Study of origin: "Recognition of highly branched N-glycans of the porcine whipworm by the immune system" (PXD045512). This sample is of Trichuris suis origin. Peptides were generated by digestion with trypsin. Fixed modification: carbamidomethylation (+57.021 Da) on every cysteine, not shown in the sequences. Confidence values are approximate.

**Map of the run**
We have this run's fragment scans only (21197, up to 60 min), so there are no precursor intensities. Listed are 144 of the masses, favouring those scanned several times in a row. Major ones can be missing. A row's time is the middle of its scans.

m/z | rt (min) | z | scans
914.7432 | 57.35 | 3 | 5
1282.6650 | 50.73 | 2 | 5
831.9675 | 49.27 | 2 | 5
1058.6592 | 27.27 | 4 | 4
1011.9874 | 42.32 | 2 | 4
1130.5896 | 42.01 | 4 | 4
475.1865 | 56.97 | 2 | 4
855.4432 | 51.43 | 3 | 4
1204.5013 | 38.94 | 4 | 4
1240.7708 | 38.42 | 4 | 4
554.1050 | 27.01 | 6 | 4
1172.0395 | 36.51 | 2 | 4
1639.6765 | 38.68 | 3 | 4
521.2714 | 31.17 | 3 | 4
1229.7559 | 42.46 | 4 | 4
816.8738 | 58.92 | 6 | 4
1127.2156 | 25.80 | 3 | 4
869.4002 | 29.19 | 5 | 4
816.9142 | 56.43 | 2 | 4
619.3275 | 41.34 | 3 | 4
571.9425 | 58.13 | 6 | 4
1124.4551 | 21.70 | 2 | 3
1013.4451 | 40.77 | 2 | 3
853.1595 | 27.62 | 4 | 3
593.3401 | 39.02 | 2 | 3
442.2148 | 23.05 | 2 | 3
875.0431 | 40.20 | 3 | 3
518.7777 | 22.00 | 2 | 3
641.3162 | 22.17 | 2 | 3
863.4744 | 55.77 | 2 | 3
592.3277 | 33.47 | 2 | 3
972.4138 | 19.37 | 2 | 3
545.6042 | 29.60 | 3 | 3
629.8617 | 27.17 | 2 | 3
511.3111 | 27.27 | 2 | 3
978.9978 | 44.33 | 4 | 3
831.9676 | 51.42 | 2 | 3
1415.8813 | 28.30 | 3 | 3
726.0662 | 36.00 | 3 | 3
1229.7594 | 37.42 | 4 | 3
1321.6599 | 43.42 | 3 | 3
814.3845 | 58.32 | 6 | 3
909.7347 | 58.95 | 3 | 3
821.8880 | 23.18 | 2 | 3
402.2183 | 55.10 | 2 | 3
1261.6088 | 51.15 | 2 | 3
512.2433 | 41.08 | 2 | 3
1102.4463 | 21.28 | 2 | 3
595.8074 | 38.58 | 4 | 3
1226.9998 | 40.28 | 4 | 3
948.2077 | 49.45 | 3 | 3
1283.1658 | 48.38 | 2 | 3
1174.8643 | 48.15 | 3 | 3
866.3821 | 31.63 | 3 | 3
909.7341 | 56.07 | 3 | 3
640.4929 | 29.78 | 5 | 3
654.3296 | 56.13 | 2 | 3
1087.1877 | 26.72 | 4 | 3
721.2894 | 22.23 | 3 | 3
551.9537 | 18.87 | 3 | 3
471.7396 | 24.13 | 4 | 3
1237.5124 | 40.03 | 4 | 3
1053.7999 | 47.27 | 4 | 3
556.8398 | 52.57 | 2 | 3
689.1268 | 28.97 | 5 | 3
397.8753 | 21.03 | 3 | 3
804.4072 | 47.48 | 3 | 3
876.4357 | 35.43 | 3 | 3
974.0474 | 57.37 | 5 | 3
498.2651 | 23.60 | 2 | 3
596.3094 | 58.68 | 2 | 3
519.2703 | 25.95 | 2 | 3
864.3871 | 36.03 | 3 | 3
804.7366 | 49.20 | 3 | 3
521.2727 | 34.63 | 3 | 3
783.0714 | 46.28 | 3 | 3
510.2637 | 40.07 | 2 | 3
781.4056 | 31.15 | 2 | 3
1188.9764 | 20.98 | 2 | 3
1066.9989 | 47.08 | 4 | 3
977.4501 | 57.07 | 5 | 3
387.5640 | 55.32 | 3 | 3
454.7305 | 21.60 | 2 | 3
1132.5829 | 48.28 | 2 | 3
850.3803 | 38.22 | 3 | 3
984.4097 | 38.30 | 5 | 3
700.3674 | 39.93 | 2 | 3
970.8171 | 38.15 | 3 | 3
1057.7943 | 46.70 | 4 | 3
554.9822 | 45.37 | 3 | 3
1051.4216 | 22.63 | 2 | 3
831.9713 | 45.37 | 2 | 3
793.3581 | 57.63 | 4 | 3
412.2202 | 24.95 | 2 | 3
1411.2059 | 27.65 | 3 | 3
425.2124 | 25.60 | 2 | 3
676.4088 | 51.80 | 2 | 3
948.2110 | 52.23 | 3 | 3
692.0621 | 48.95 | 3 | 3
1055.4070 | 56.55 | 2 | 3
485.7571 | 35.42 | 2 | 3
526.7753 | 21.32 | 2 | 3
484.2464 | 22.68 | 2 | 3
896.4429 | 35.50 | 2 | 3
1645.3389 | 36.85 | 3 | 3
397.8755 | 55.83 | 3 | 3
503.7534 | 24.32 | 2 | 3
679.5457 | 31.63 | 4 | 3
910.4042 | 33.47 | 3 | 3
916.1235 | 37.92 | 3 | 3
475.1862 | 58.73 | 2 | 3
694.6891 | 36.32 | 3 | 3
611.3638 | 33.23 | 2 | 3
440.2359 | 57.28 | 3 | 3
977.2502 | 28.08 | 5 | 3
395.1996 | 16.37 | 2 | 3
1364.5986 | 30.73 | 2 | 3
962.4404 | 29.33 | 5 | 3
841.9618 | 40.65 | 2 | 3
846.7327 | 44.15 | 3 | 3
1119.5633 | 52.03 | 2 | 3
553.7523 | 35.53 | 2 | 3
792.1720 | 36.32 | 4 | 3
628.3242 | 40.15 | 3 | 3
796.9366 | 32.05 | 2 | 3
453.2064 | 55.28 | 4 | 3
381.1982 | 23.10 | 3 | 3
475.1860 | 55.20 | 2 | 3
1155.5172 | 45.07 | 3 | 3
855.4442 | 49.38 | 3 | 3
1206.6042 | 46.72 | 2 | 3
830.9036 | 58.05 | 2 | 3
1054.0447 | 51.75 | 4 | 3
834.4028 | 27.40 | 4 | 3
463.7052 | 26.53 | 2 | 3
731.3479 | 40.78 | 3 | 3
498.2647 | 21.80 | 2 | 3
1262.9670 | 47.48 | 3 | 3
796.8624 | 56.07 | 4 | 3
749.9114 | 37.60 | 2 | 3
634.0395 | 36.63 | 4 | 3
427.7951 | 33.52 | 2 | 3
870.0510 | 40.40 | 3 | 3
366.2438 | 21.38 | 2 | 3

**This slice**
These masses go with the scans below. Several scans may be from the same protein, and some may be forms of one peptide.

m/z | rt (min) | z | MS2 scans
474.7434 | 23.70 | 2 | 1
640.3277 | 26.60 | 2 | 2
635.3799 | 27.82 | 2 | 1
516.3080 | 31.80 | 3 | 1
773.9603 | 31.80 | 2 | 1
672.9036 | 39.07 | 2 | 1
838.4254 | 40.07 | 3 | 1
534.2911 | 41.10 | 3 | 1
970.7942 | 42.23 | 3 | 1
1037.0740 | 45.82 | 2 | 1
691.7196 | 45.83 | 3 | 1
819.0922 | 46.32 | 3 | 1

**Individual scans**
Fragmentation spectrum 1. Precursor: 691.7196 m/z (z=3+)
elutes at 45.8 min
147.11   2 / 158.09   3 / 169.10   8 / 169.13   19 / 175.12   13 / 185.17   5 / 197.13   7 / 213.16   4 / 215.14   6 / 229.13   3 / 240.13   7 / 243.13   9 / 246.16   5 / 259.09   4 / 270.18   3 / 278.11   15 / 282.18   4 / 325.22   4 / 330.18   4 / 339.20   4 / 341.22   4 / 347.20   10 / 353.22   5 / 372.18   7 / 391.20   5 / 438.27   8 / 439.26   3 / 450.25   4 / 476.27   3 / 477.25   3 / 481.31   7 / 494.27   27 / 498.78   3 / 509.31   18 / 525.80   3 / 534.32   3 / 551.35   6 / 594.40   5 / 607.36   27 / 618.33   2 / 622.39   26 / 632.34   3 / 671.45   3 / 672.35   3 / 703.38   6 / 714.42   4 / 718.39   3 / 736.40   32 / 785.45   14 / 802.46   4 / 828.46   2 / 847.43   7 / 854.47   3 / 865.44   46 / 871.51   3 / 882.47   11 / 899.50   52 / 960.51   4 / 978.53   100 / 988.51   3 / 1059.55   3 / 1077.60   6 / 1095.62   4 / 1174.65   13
Peak labels: {"158.09": "y_1-NH3", "169.10": "b_2", "169.13": "internal PV-CO", "175.12": "y_1", "185.17": "internal VI-CO", "197.13": "internal PV", "213.16": "internal VI", "215.14": "internal LE-CO", "229.13": "y_2-NH3", "240.13": "b_3", "243.13": "internal LE", "246.16": "y_2", "259.09": "internal EE", "270.18": "internal IGV", "278.11": "internal YN", "282.18": "internal PAI", "325.22": "a_4", "330.18": "y_3-NH3", "339.20": "internal PAIG", "341.22": "internal AIGV", "347.20": "y_3", "353.22": "b_4", "372.18": "internal LEE", "391.20": "internal IYN", "438.27": "internal PAIGV", "477.25": "y_4-NH3", "481.31": "a_6", "494.27": "y_4", "509.31": "b_6", "551.35": "internal PAIGVI", "594.40": "a_7", "607.36": "y_5", "622.39": "b_7", "718.39": "y_6-H2O", "736.40": "y_6", "785.45": "b_8", "847.43": "y_7-H2O", "865.44": "y_7", "871.51": "a_9", "882.47": "b_9-NH3", "899.50": "b_9", "960.51": "y_8-H2O", "978.53": "y_8", "1077.60": "y_9", "1095.62": "b_11", "1174.65": "y_10"}
Best candidate: APAIGVIYNPVLEELFTAR (99%)
Source protein: Inositol-1-monophosphatase (M513_01747, A0A085NT30)

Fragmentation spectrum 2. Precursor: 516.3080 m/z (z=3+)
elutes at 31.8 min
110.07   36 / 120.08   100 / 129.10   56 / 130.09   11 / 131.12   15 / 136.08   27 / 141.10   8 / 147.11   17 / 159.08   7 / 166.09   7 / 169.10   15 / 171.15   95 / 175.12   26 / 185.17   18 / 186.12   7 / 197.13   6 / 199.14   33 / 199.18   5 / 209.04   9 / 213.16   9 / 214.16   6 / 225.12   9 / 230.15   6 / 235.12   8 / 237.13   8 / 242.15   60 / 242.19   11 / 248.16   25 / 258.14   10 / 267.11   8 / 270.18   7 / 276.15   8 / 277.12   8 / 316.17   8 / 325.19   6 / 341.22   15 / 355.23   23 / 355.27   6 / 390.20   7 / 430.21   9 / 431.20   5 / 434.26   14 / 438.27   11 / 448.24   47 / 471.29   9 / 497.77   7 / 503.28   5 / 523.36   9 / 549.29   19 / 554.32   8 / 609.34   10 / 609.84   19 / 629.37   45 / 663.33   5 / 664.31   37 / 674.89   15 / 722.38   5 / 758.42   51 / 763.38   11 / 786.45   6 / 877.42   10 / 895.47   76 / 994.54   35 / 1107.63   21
Peak labels: {"110.07": "imm(H)", "171.15": "a_2", "175.12": "y_1", "185.17": "internal VL-CO", "199.14": "b_2", "213.16": "internal VL", "214.16": "internal LQ-CO", "237.13": "internal VH", "242.15": "internal LQ", "267.11": "internal HE", "341.22": "internal VLQ", "355.23": "internal LQL", "448.24": "y_8^2", "497.77": "y_9^2", "554.32": "y_10^2", "609.34": "y_11-H2O^2", "609.84": "y_11-NH3^2", "629.37": "y_6", "674.89": "y_12^2", "758.42": "y_7", "895.47": "y_8", "994.54": "y_9", "1107.63": "y_10"}
Best candidate: VVLQLVHEGGNLIR (99%)
Source protein: Inositol-1-monophosphatase (M513_01747, A0A085NT30)

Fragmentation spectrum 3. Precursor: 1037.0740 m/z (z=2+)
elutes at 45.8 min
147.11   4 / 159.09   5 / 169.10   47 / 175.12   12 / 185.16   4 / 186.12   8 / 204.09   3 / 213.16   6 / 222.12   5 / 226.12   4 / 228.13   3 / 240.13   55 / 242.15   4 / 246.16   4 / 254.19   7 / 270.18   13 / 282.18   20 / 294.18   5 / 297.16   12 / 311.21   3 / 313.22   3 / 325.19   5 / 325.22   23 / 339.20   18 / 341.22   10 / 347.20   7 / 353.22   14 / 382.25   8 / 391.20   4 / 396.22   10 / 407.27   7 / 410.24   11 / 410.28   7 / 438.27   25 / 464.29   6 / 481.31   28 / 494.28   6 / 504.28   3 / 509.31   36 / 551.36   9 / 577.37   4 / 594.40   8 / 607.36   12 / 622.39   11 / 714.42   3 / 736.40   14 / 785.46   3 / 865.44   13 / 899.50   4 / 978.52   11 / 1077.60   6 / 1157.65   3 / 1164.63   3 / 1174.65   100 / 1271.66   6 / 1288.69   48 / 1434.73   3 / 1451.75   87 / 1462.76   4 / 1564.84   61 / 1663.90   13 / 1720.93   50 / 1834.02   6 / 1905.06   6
Same neutral mass as scan 1, in a different charge state and at about the same time. Shared peaks include that scan's y_3, y_4, y_5, y_6, y_7, y_8, y_9 and y_10.
Peak labels: {"169.10": "b_2", "175.12": "y_1", "185.16": "internal VI-CO", "213.16": "internal VI", "222.12": "b_3-H2O", "240.13": "b_3", "242.15": "internal AIG", "246.16": "y_2", "270.18": "internal IGV", "282.18": "internal PAI", "325.22": "a_4", "339.20": "internal PAIG", "341.22": "internal AIGV", "347.20": "y_3", "353.22": "b_4", "382.25": "a_5", "391.20": "internal IYN", "410.24": "b_5", "438.27": "internal PAIGV", "481.31": "a_6", "494.28": "y_4", "509.31": "b_6", "551.36": "internal PAIGVI", "594.40": "a_7", "607.36": "y_5", "622.39": "b_7", "736.40": "y_6", "785.46": "b_8", "865.44": "y_7", "899.50": "b_9", "978.52": "y_8", "1077.60": "y_9", "1174.65": "y_10", "1271.66": "y_11-NH3", "1288.69": "y_11", "1434.73": "y_12-NH3", "1451.75": "y_12", "1564.84": "y_13", "1663.90": "y_14", "1720.93": "y_15", "1834.02": "y_16", "1905.06": "y_17"}
Best candidate: APAIGVIYNPVLEELFTAR (99%)
Source protein: Inositol-1-monophosphatase (M513_01747, A0A085NT30)

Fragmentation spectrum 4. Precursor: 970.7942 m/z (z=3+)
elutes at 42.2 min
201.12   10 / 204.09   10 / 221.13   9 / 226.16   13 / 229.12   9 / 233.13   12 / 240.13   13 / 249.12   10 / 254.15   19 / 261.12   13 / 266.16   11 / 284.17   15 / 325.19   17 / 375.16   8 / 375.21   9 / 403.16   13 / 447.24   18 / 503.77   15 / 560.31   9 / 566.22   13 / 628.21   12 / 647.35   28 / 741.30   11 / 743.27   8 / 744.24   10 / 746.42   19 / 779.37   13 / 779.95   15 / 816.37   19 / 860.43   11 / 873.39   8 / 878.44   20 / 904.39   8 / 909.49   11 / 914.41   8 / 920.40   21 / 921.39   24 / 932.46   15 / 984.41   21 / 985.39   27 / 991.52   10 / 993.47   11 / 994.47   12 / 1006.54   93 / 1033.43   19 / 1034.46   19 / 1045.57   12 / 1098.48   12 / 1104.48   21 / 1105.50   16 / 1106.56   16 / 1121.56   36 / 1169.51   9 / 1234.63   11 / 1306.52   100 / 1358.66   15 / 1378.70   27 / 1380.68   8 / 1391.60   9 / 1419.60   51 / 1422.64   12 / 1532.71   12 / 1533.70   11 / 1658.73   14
Peak labels: {"201.12": "internal SI", "229.12": "internal DL", "233.13": "internal PY-CO", "261.12": "internal PY", "266.16": "y_2-H2O", "284.17": "y_2", "375.16": "a_4", "403.16": "b_4", "447.24": "y_3", "503.77": "y_8^2", "560.31": "y_4", "566.22": "b_5", "647.35": "y_5", "746.42": "y_6", "816.37": "b_7", "873.39": "b_8", "909.49": "y_7", "1006.54": "y_8", "1033.43": "b_9", "1104.48": "b_10", "1121.56": "y_9", "1234.63": "y_10", "1306.52": "b_12", "1378.70": "y_12", "1391.60": "a_13", "1419.60": "b_13", "1658.73": "b_16-H2O"}
Best candidate: (pyro)-QGSFYLHGCASDLLGSIDPYVSLYHK (99%)
Source protein: Transthyretin-like family protein (M513_09083, A0A085N5H8)

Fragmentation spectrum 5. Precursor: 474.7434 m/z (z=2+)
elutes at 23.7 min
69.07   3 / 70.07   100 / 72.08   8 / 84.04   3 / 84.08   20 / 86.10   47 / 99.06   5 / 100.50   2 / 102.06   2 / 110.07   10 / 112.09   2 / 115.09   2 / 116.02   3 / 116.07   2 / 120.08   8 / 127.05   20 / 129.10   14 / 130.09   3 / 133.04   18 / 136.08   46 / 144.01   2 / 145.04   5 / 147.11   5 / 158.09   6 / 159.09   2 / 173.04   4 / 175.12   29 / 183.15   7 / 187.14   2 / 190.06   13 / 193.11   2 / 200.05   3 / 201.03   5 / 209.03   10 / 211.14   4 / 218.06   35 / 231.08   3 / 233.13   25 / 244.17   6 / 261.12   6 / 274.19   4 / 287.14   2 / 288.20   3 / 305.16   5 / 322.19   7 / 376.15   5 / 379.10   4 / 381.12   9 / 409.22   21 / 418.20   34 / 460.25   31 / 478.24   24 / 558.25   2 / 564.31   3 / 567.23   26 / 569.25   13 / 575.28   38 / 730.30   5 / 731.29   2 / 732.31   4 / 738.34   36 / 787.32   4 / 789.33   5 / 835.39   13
Peak labels: {"70.07": "imm(P)", "72.08": "imm(V)", "84.04": "imm(E-H2O)", "86.10": "imm(L/I)", "102.06": "imm(E)", "112.09": "imm(R-NH3)", "136.08": "imm(Y)", "158.09": "y_1-NH3", "175.12": "y_1", "183.15": "a_2", "211.14": "b_2", "233.13": "internal PY-CO", "261.12": "internal PY", "376.15": "internal PYD", "418.20": "y_7^2", "460.25": "y_4", "558.25": "y_5-NH3", "575.28": "y_5", "738.34": "y_6", "835.39": "y_7"}
Best candidate: IPYDGVER (99%)
Source protein: Transthyretin-like family protein (M513_09083, A0A085N5H8)
Looks chimeric with: CGYCSFR (2+), giving b_2 218.06, y_2 322.19, b_3 381.12, y_3 409.22, y_4 569.25, y_5 732.31, y_6 789.33

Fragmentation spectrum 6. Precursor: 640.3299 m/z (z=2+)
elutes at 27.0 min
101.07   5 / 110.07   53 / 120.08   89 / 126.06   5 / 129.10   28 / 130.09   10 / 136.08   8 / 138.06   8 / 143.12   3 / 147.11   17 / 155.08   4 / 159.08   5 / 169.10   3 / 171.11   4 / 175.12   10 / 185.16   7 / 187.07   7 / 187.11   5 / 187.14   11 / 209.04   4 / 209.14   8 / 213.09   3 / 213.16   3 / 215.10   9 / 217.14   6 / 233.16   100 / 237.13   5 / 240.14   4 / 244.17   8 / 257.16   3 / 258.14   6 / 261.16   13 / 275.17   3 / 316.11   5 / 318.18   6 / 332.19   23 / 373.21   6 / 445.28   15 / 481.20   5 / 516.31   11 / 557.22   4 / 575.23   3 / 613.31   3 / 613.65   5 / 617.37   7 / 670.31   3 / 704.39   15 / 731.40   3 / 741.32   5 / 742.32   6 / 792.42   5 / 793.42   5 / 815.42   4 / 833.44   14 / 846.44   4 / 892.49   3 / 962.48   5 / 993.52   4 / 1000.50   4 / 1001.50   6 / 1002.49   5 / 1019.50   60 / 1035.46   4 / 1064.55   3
Peak labels: {"101.07": "imm(Q)", "120.08": "imm(F)", "129.10": "y_1-H2O", "130.09": "y_1-NH3", "143.12": "internal IG-CO", "147.11": "y_1", "159.08": "internal GE-CO", "171.11": "internal IG", "187.07": "internal GE", "233.16": "a_2", "257.16": "y_2-H2O", "258.14": "y_2-NH3", "261.16": "b_2", "275.17": "y_2", "316.11": "internal GEE", "318.18": "b_3", "332.19": "y_3", "373.21": "internal STAL", "445.28": "y_4", "516.31": "y_5", "617.37": "y_6", "704.39": "y_7", "815.42": "y_8-H2O", "833.44": "y_8", "962.48": "y_9", "1001.50": "y_10-H2O", "1019.50": "y_10"}
Best candidate: FIGEESTALGQK (99%)
Source protein: Inositol-1-monophosphatase (M513_01747, A0A085NT30)

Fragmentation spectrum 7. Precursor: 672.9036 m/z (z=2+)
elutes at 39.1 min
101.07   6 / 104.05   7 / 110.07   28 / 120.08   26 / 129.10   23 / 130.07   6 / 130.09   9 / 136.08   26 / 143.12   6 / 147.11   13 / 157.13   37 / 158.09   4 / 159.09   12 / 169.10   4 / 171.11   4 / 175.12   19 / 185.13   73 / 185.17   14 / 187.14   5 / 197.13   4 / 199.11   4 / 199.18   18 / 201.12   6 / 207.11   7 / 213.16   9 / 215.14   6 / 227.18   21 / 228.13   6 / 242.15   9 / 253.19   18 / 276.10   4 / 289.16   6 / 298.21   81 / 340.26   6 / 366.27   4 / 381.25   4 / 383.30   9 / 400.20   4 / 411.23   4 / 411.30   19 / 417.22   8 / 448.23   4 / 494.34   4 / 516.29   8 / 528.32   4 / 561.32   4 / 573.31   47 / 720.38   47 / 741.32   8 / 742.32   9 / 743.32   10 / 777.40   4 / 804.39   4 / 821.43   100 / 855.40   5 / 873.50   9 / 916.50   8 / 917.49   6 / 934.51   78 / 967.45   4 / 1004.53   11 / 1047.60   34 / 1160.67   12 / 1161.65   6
Peak labels: {"101.07": "imm(Q)", "120.08": "imm(F)", "157.13": "a_2", "158.09": "y_1-NH3", "175.12": "y_1", "185.13": "b_2", "187.14": "internal LT-CO", "197.13": "internal LT-H2O", "199.18": "internal LL-CO", "215.14": "internal LT", "227.18": "internal LL", "228.13": "internal VQ", "289.16": "y_2", "298.21": "b_3", "340.26": "internal LLL", "383.30": "a_4", "400.20": "y_3-NH3", "411.30": "b_4", "417.22": "y_3", "516.29": "y_4", "573.31": "y_5", "720.38": "y_6", "804.39": "y_7-NH3", "821.43": "y_7", "916.50": "y_8-H2O", "917.49": "y_8-NH3", "934.51": "y_8", "1047.60": "y_9", "1160.67": "y_10"}
Best candidate: ALLLLTFGVQNR (99%)
Source protein: Inositol-1-monophosphatase (M513_01747, A0A085NT30)

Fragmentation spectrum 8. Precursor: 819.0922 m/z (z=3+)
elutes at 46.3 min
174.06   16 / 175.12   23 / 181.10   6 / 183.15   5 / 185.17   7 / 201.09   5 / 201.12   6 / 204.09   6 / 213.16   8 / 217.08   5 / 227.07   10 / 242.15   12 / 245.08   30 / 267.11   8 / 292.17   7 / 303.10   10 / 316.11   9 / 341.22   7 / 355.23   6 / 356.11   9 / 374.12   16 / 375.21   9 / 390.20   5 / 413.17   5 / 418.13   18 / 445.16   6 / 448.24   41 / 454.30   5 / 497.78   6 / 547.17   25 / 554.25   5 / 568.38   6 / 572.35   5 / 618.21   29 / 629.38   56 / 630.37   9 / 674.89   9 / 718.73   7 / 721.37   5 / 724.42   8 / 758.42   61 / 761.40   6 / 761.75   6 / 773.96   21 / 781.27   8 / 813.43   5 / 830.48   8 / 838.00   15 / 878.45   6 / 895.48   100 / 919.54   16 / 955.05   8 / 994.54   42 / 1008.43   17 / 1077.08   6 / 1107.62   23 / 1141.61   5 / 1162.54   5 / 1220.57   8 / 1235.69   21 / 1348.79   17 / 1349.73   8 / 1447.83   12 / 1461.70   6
Against scan 2, the neutral mass is about 908.35 Da heavier. Recurring here: scan 2's y_6, y_7, y_8, y_8^2, y_9, y_9^2, y_10 and y_12^2.
Peak labels: {"174.06": "b_1", "175.12": "y_1", "185.17": "internal VL-CO", "201.09": "internal EA", "213.16": "internal VL", "217.08": "internal ED-CO", "227.07": "internal ED-H2O", "242.15": "internal LQ", "245.08": "internal ED", "267.11": "internal HE", "292.17": "internal YK", "303.10": "b_2", "316.11": "internal DEA", "341.22": "internal VLQ", "355.23": "internal LQL", "356.11": "internal EDE-H2O", "374.12": "internal EDE", "418.13": "b_3", "445.16": "internal EDEA", "448.24": "y_8^2", "454.30": "internal VLQL", "497.78": "y_9^2", "547.17": "b_4", "554.25": "b_9^2", "572.35": "y_5", "618.21": "b_5", "629.38": "y_6", "674.89": "y_12^2", "724.42": "y_13^2", "758.42": "y_7", "761.40": "y_20^3", "773.96": "y_14^2", "781.27": "b_6", "813.43": "precursor-NH3^3", "838.00": "y_15^2", "878.45": "y_8-NH3", "895.48": "y_8", "919.54": "y_16^2", "955.05": "y_17^2", "994.54": "y_9", "1008.43": "b_8", "1077.08": "y_19^2", "1107.62": "y_10", "1141.61": "y_20^2", "1220.57": "b_10", "1235.69": "y_11", "1447.83": "y_13"}
Best candidate: (ac)-MEDEAYKVVLQLVHEGGNLIR (99%)
Source protein: Inositol-1-monophosphatase (M513_01747, A0A085NT30)

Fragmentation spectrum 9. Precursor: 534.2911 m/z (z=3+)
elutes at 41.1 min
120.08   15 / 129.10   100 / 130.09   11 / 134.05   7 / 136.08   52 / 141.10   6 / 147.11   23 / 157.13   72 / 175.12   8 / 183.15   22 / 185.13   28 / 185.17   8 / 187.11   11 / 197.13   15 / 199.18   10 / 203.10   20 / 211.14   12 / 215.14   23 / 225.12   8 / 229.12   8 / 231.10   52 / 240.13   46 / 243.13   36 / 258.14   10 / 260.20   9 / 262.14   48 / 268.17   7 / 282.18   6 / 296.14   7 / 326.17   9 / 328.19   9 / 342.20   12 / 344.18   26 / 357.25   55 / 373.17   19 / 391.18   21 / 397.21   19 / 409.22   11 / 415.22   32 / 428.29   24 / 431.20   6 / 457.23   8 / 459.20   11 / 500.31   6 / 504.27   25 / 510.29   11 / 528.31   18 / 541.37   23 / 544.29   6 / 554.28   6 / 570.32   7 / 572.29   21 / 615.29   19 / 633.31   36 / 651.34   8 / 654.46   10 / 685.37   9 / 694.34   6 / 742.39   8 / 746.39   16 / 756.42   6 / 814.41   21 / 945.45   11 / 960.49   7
Peak labels: {"134.05": "y_1", "157.13": "a_2", "185.13": "b_2", "262.14": "y_2", "268.17": "b_3-H2O", "326.17": "internal ITE-H2O", "328.19": "internal IDV", "342.20": "internal IID", "344.18": "internal ITE", "373.17": "y_3-H2O", "391.18": "y_3", "397.21": "b_4-H2O", "415.22": "b_4", "457.23": "internal DVIE", "504.27": "y_4", "510.29": "b_5-H2O", "528.31": "b_5", "615.29": "y_5-H2O", "633.31": "y_5", "746.39": "y_6", "756.42": "b_7", "960.49": "y_8"}
Best candidate: AITEIIDVIELEKD (90%)
Source protein: Inositol-1-monophosphatase (M513_01747, A0A085NT30)
Looks chimeric with: YSAHLLEMLLAPIK (3+), giving y_1 147.11, y_2 260.20, y_3 357.25, y_4 428.29, b_4 459.20, y_5 541.37, b_5 572.29, y_6 654.46, b_6 685.37, b_7 814.41, b_8 945.45

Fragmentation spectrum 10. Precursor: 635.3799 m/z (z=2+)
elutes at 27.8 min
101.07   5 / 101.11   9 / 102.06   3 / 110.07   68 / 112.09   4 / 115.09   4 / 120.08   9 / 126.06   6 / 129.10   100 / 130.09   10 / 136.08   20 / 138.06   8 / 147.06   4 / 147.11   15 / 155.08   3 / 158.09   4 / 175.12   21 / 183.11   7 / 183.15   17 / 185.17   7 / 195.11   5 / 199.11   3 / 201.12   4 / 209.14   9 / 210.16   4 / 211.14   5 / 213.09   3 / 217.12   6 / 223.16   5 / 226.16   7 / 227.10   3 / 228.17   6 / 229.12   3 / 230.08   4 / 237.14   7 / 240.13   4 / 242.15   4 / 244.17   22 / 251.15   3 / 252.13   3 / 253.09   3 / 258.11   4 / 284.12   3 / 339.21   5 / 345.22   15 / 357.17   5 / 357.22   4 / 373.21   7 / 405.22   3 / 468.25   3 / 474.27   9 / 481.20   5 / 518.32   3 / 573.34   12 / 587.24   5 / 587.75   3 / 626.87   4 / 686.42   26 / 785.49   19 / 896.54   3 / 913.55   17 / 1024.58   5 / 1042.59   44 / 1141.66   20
Peak labels: {"101.07": "imm(Q)", "101.11": "a_1", "102.06": "imm(E)", "112.09": "imm(R-NH3)", "158.09": "y_1-NH3", "175.12": "y_1", "210.16": "b_2-H2O", "211.14": "b_2-NH3", "228.17": "b_2", "339.21": "b_3-H2O", "345.22": "y_3", "474.27": "y_4", "573.34": "y_5", "626.87": "precursor-NH3^2", "686.42": "y_6", "785.49": "y_7", "913.55": "y_8", "1024.58": "y_9-H2O", "1042.59": "y_9", "1141.66": "y_10"}
Best candidate: KVEQVLVEGLR (99%)
Source protein: Inositol-1-monophosphatase (M513_01747, A0A085NT30)

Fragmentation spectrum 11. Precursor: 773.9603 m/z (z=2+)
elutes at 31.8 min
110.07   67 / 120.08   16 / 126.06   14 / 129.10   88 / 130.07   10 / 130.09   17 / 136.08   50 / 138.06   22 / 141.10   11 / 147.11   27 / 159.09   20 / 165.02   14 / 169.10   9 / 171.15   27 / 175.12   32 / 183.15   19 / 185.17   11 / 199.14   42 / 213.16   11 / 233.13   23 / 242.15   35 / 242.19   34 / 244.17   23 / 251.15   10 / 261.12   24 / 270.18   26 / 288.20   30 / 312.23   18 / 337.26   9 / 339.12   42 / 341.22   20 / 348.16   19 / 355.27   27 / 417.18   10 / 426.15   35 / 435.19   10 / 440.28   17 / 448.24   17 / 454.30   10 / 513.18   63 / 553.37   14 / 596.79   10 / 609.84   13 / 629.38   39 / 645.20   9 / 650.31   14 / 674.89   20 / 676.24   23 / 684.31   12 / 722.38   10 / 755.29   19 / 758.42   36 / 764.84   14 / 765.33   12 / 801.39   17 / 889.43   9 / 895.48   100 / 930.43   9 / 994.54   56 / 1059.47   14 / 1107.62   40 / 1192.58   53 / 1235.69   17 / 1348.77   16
Same neutral mass as scan 2, at another charge and at about the same time. The peaks in common include that scan's y_1, y_6, y_7, y_8, y_8^2, y_9, y_10 and y_12^2.
Peak labels: {"110.07": "imm(H)", "171.15": "a_2", "175.12": "y_1", "199.14": "b_2", "288.20": "y_2", "312.23": "b_3", "341.22": "internal VLQ", "440.28": "b_4", "448.24": "y_8^2", "454.30": "internal VLQL", "553.37": "b_5", "609.84": "y_11-NH3^2", "629.38": "y_6", "674.89": "y_12^2", "758.42": "y_7", "895.48": "y_8", "994.54": "y_9", "1107.62": "y_10", "1235.69": "y_11", "1348.77": "y_12"}
Best candidate: VVLQLVHEGGNLIR (99%)
Source protein: Inositol-1-monophosphatase (M513_01747, A0A085NT30)

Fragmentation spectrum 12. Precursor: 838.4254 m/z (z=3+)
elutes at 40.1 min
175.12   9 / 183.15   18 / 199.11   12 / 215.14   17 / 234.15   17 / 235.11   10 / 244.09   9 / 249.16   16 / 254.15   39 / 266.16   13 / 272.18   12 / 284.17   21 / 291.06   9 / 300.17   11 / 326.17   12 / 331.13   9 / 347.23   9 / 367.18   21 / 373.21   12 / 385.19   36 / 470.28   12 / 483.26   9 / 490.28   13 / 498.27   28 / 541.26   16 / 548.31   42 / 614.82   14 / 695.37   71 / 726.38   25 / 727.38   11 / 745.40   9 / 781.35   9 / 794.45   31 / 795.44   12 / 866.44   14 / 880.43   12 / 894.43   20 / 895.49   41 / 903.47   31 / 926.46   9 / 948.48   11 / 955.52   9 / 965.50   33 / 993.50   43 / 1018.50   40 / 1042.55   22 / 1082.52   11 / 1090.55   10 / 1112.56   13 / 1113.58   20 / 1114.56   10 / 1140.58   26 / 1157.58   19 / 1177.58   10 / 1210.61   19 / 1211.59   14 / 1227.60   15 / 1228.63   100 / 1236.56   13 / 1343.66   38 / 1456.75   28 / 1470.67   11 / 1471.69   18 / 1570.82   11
Peak labels: {"254.15": "b_3-H2O", "266.16": "y_2-H2O", "284.17": "y_2", "326.17": "internal IDP", "367.18": "internal PTW-H2O", "373.21": "b_4", "385.19": "internal PTW", "498.27": "internal PTWI", "541.26": "b_6-H2O", "614.82": "y_11^2", "726.38": "internal PTWIID", "745.40": "y_6", "903.47": "y_8", "1018.50": "y_9", "1114.56": "y_10-NH3", "1210.61": "y_11-H2O", "1211.59": "y_11-NH3", "1228.63": "y_11", "1343.66": "y_12", "1456.75": "y_13"}
Best candidate: GTLTDAPTWIIDPIDGTTNFVHK selected as M+1 (90%)
Source protein: Inositol-1-monophosphatase (M513_01747, A0A085NT30)

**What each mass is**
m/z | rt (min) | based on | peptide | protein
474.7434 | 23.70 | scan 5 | IPYDGVER | Transthyretin-like family protein (A0A085N5H8)
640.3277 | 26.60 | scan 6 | FIGEESTALGQK | Inositol-1-monophosphatase (A0A085NT30)
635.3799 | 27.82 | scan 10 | KVEQVLVEGLR | Inositol-1-monophosphatase (A0A085NT30)
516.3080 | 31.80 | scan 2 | VVLQLVHEGGNLIR | Inositol-1-monophosphatase (A0A085NT30)
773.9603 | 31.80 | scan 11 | VVLQLVHEGGNLIR | Inositol-1-monophosphatase (A0A085NT30)
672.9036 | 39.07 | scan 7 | ALLLLTFGVQNR | Inositol-1-monophosphatase (A0A085NT30)
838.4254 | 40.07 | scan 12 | GTLTDAPTWIIDPIDGTTNFVHK selected as M+1 | Inositol-1-monophosphatase (A0A085NT30)
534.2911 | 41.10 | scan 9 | AITEIIDVIELEKD | Inositol-1-monophosphatase (A0A085NT30)
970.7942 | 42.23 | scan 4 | (pyro)-QGSFYLHGCASDLLGSIDPYVSLYHK | Transthyretin-like family protein (A0A085N5H8)
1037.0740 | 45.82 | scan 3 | APAIGVIYNPVLEELFTAR | Inositol-1-monophosphatase (A0A085NT30)
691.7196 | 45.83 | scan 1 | APAIGVIYNPVLEELFTAR | Inositol-1-monophosphatase (A0A085NT30)
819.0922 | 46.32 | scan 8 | (ac)-MEDEAYKVVLQLVHEGGNLIR | Inositol-1-monophosphatase (A0A085NT30)

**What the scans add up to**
- Scans 1, 2, 3, 6, 7, 8, 9, 10, 11 and 12: 8 peptides of Inositol-1-monophosphatase (M513_01747, A0A085NT30). These scans cover residues 1-21, 48-58, 66-100, 115-133, 156-167 and 263-276 of its 276 residues.
- Scans 4 and 5: 2 peptides of Transthyretin-like family protein (M513_09083, A0A085N5H8). These scans cover residues 65-90 and 102-109 of its 148 residues.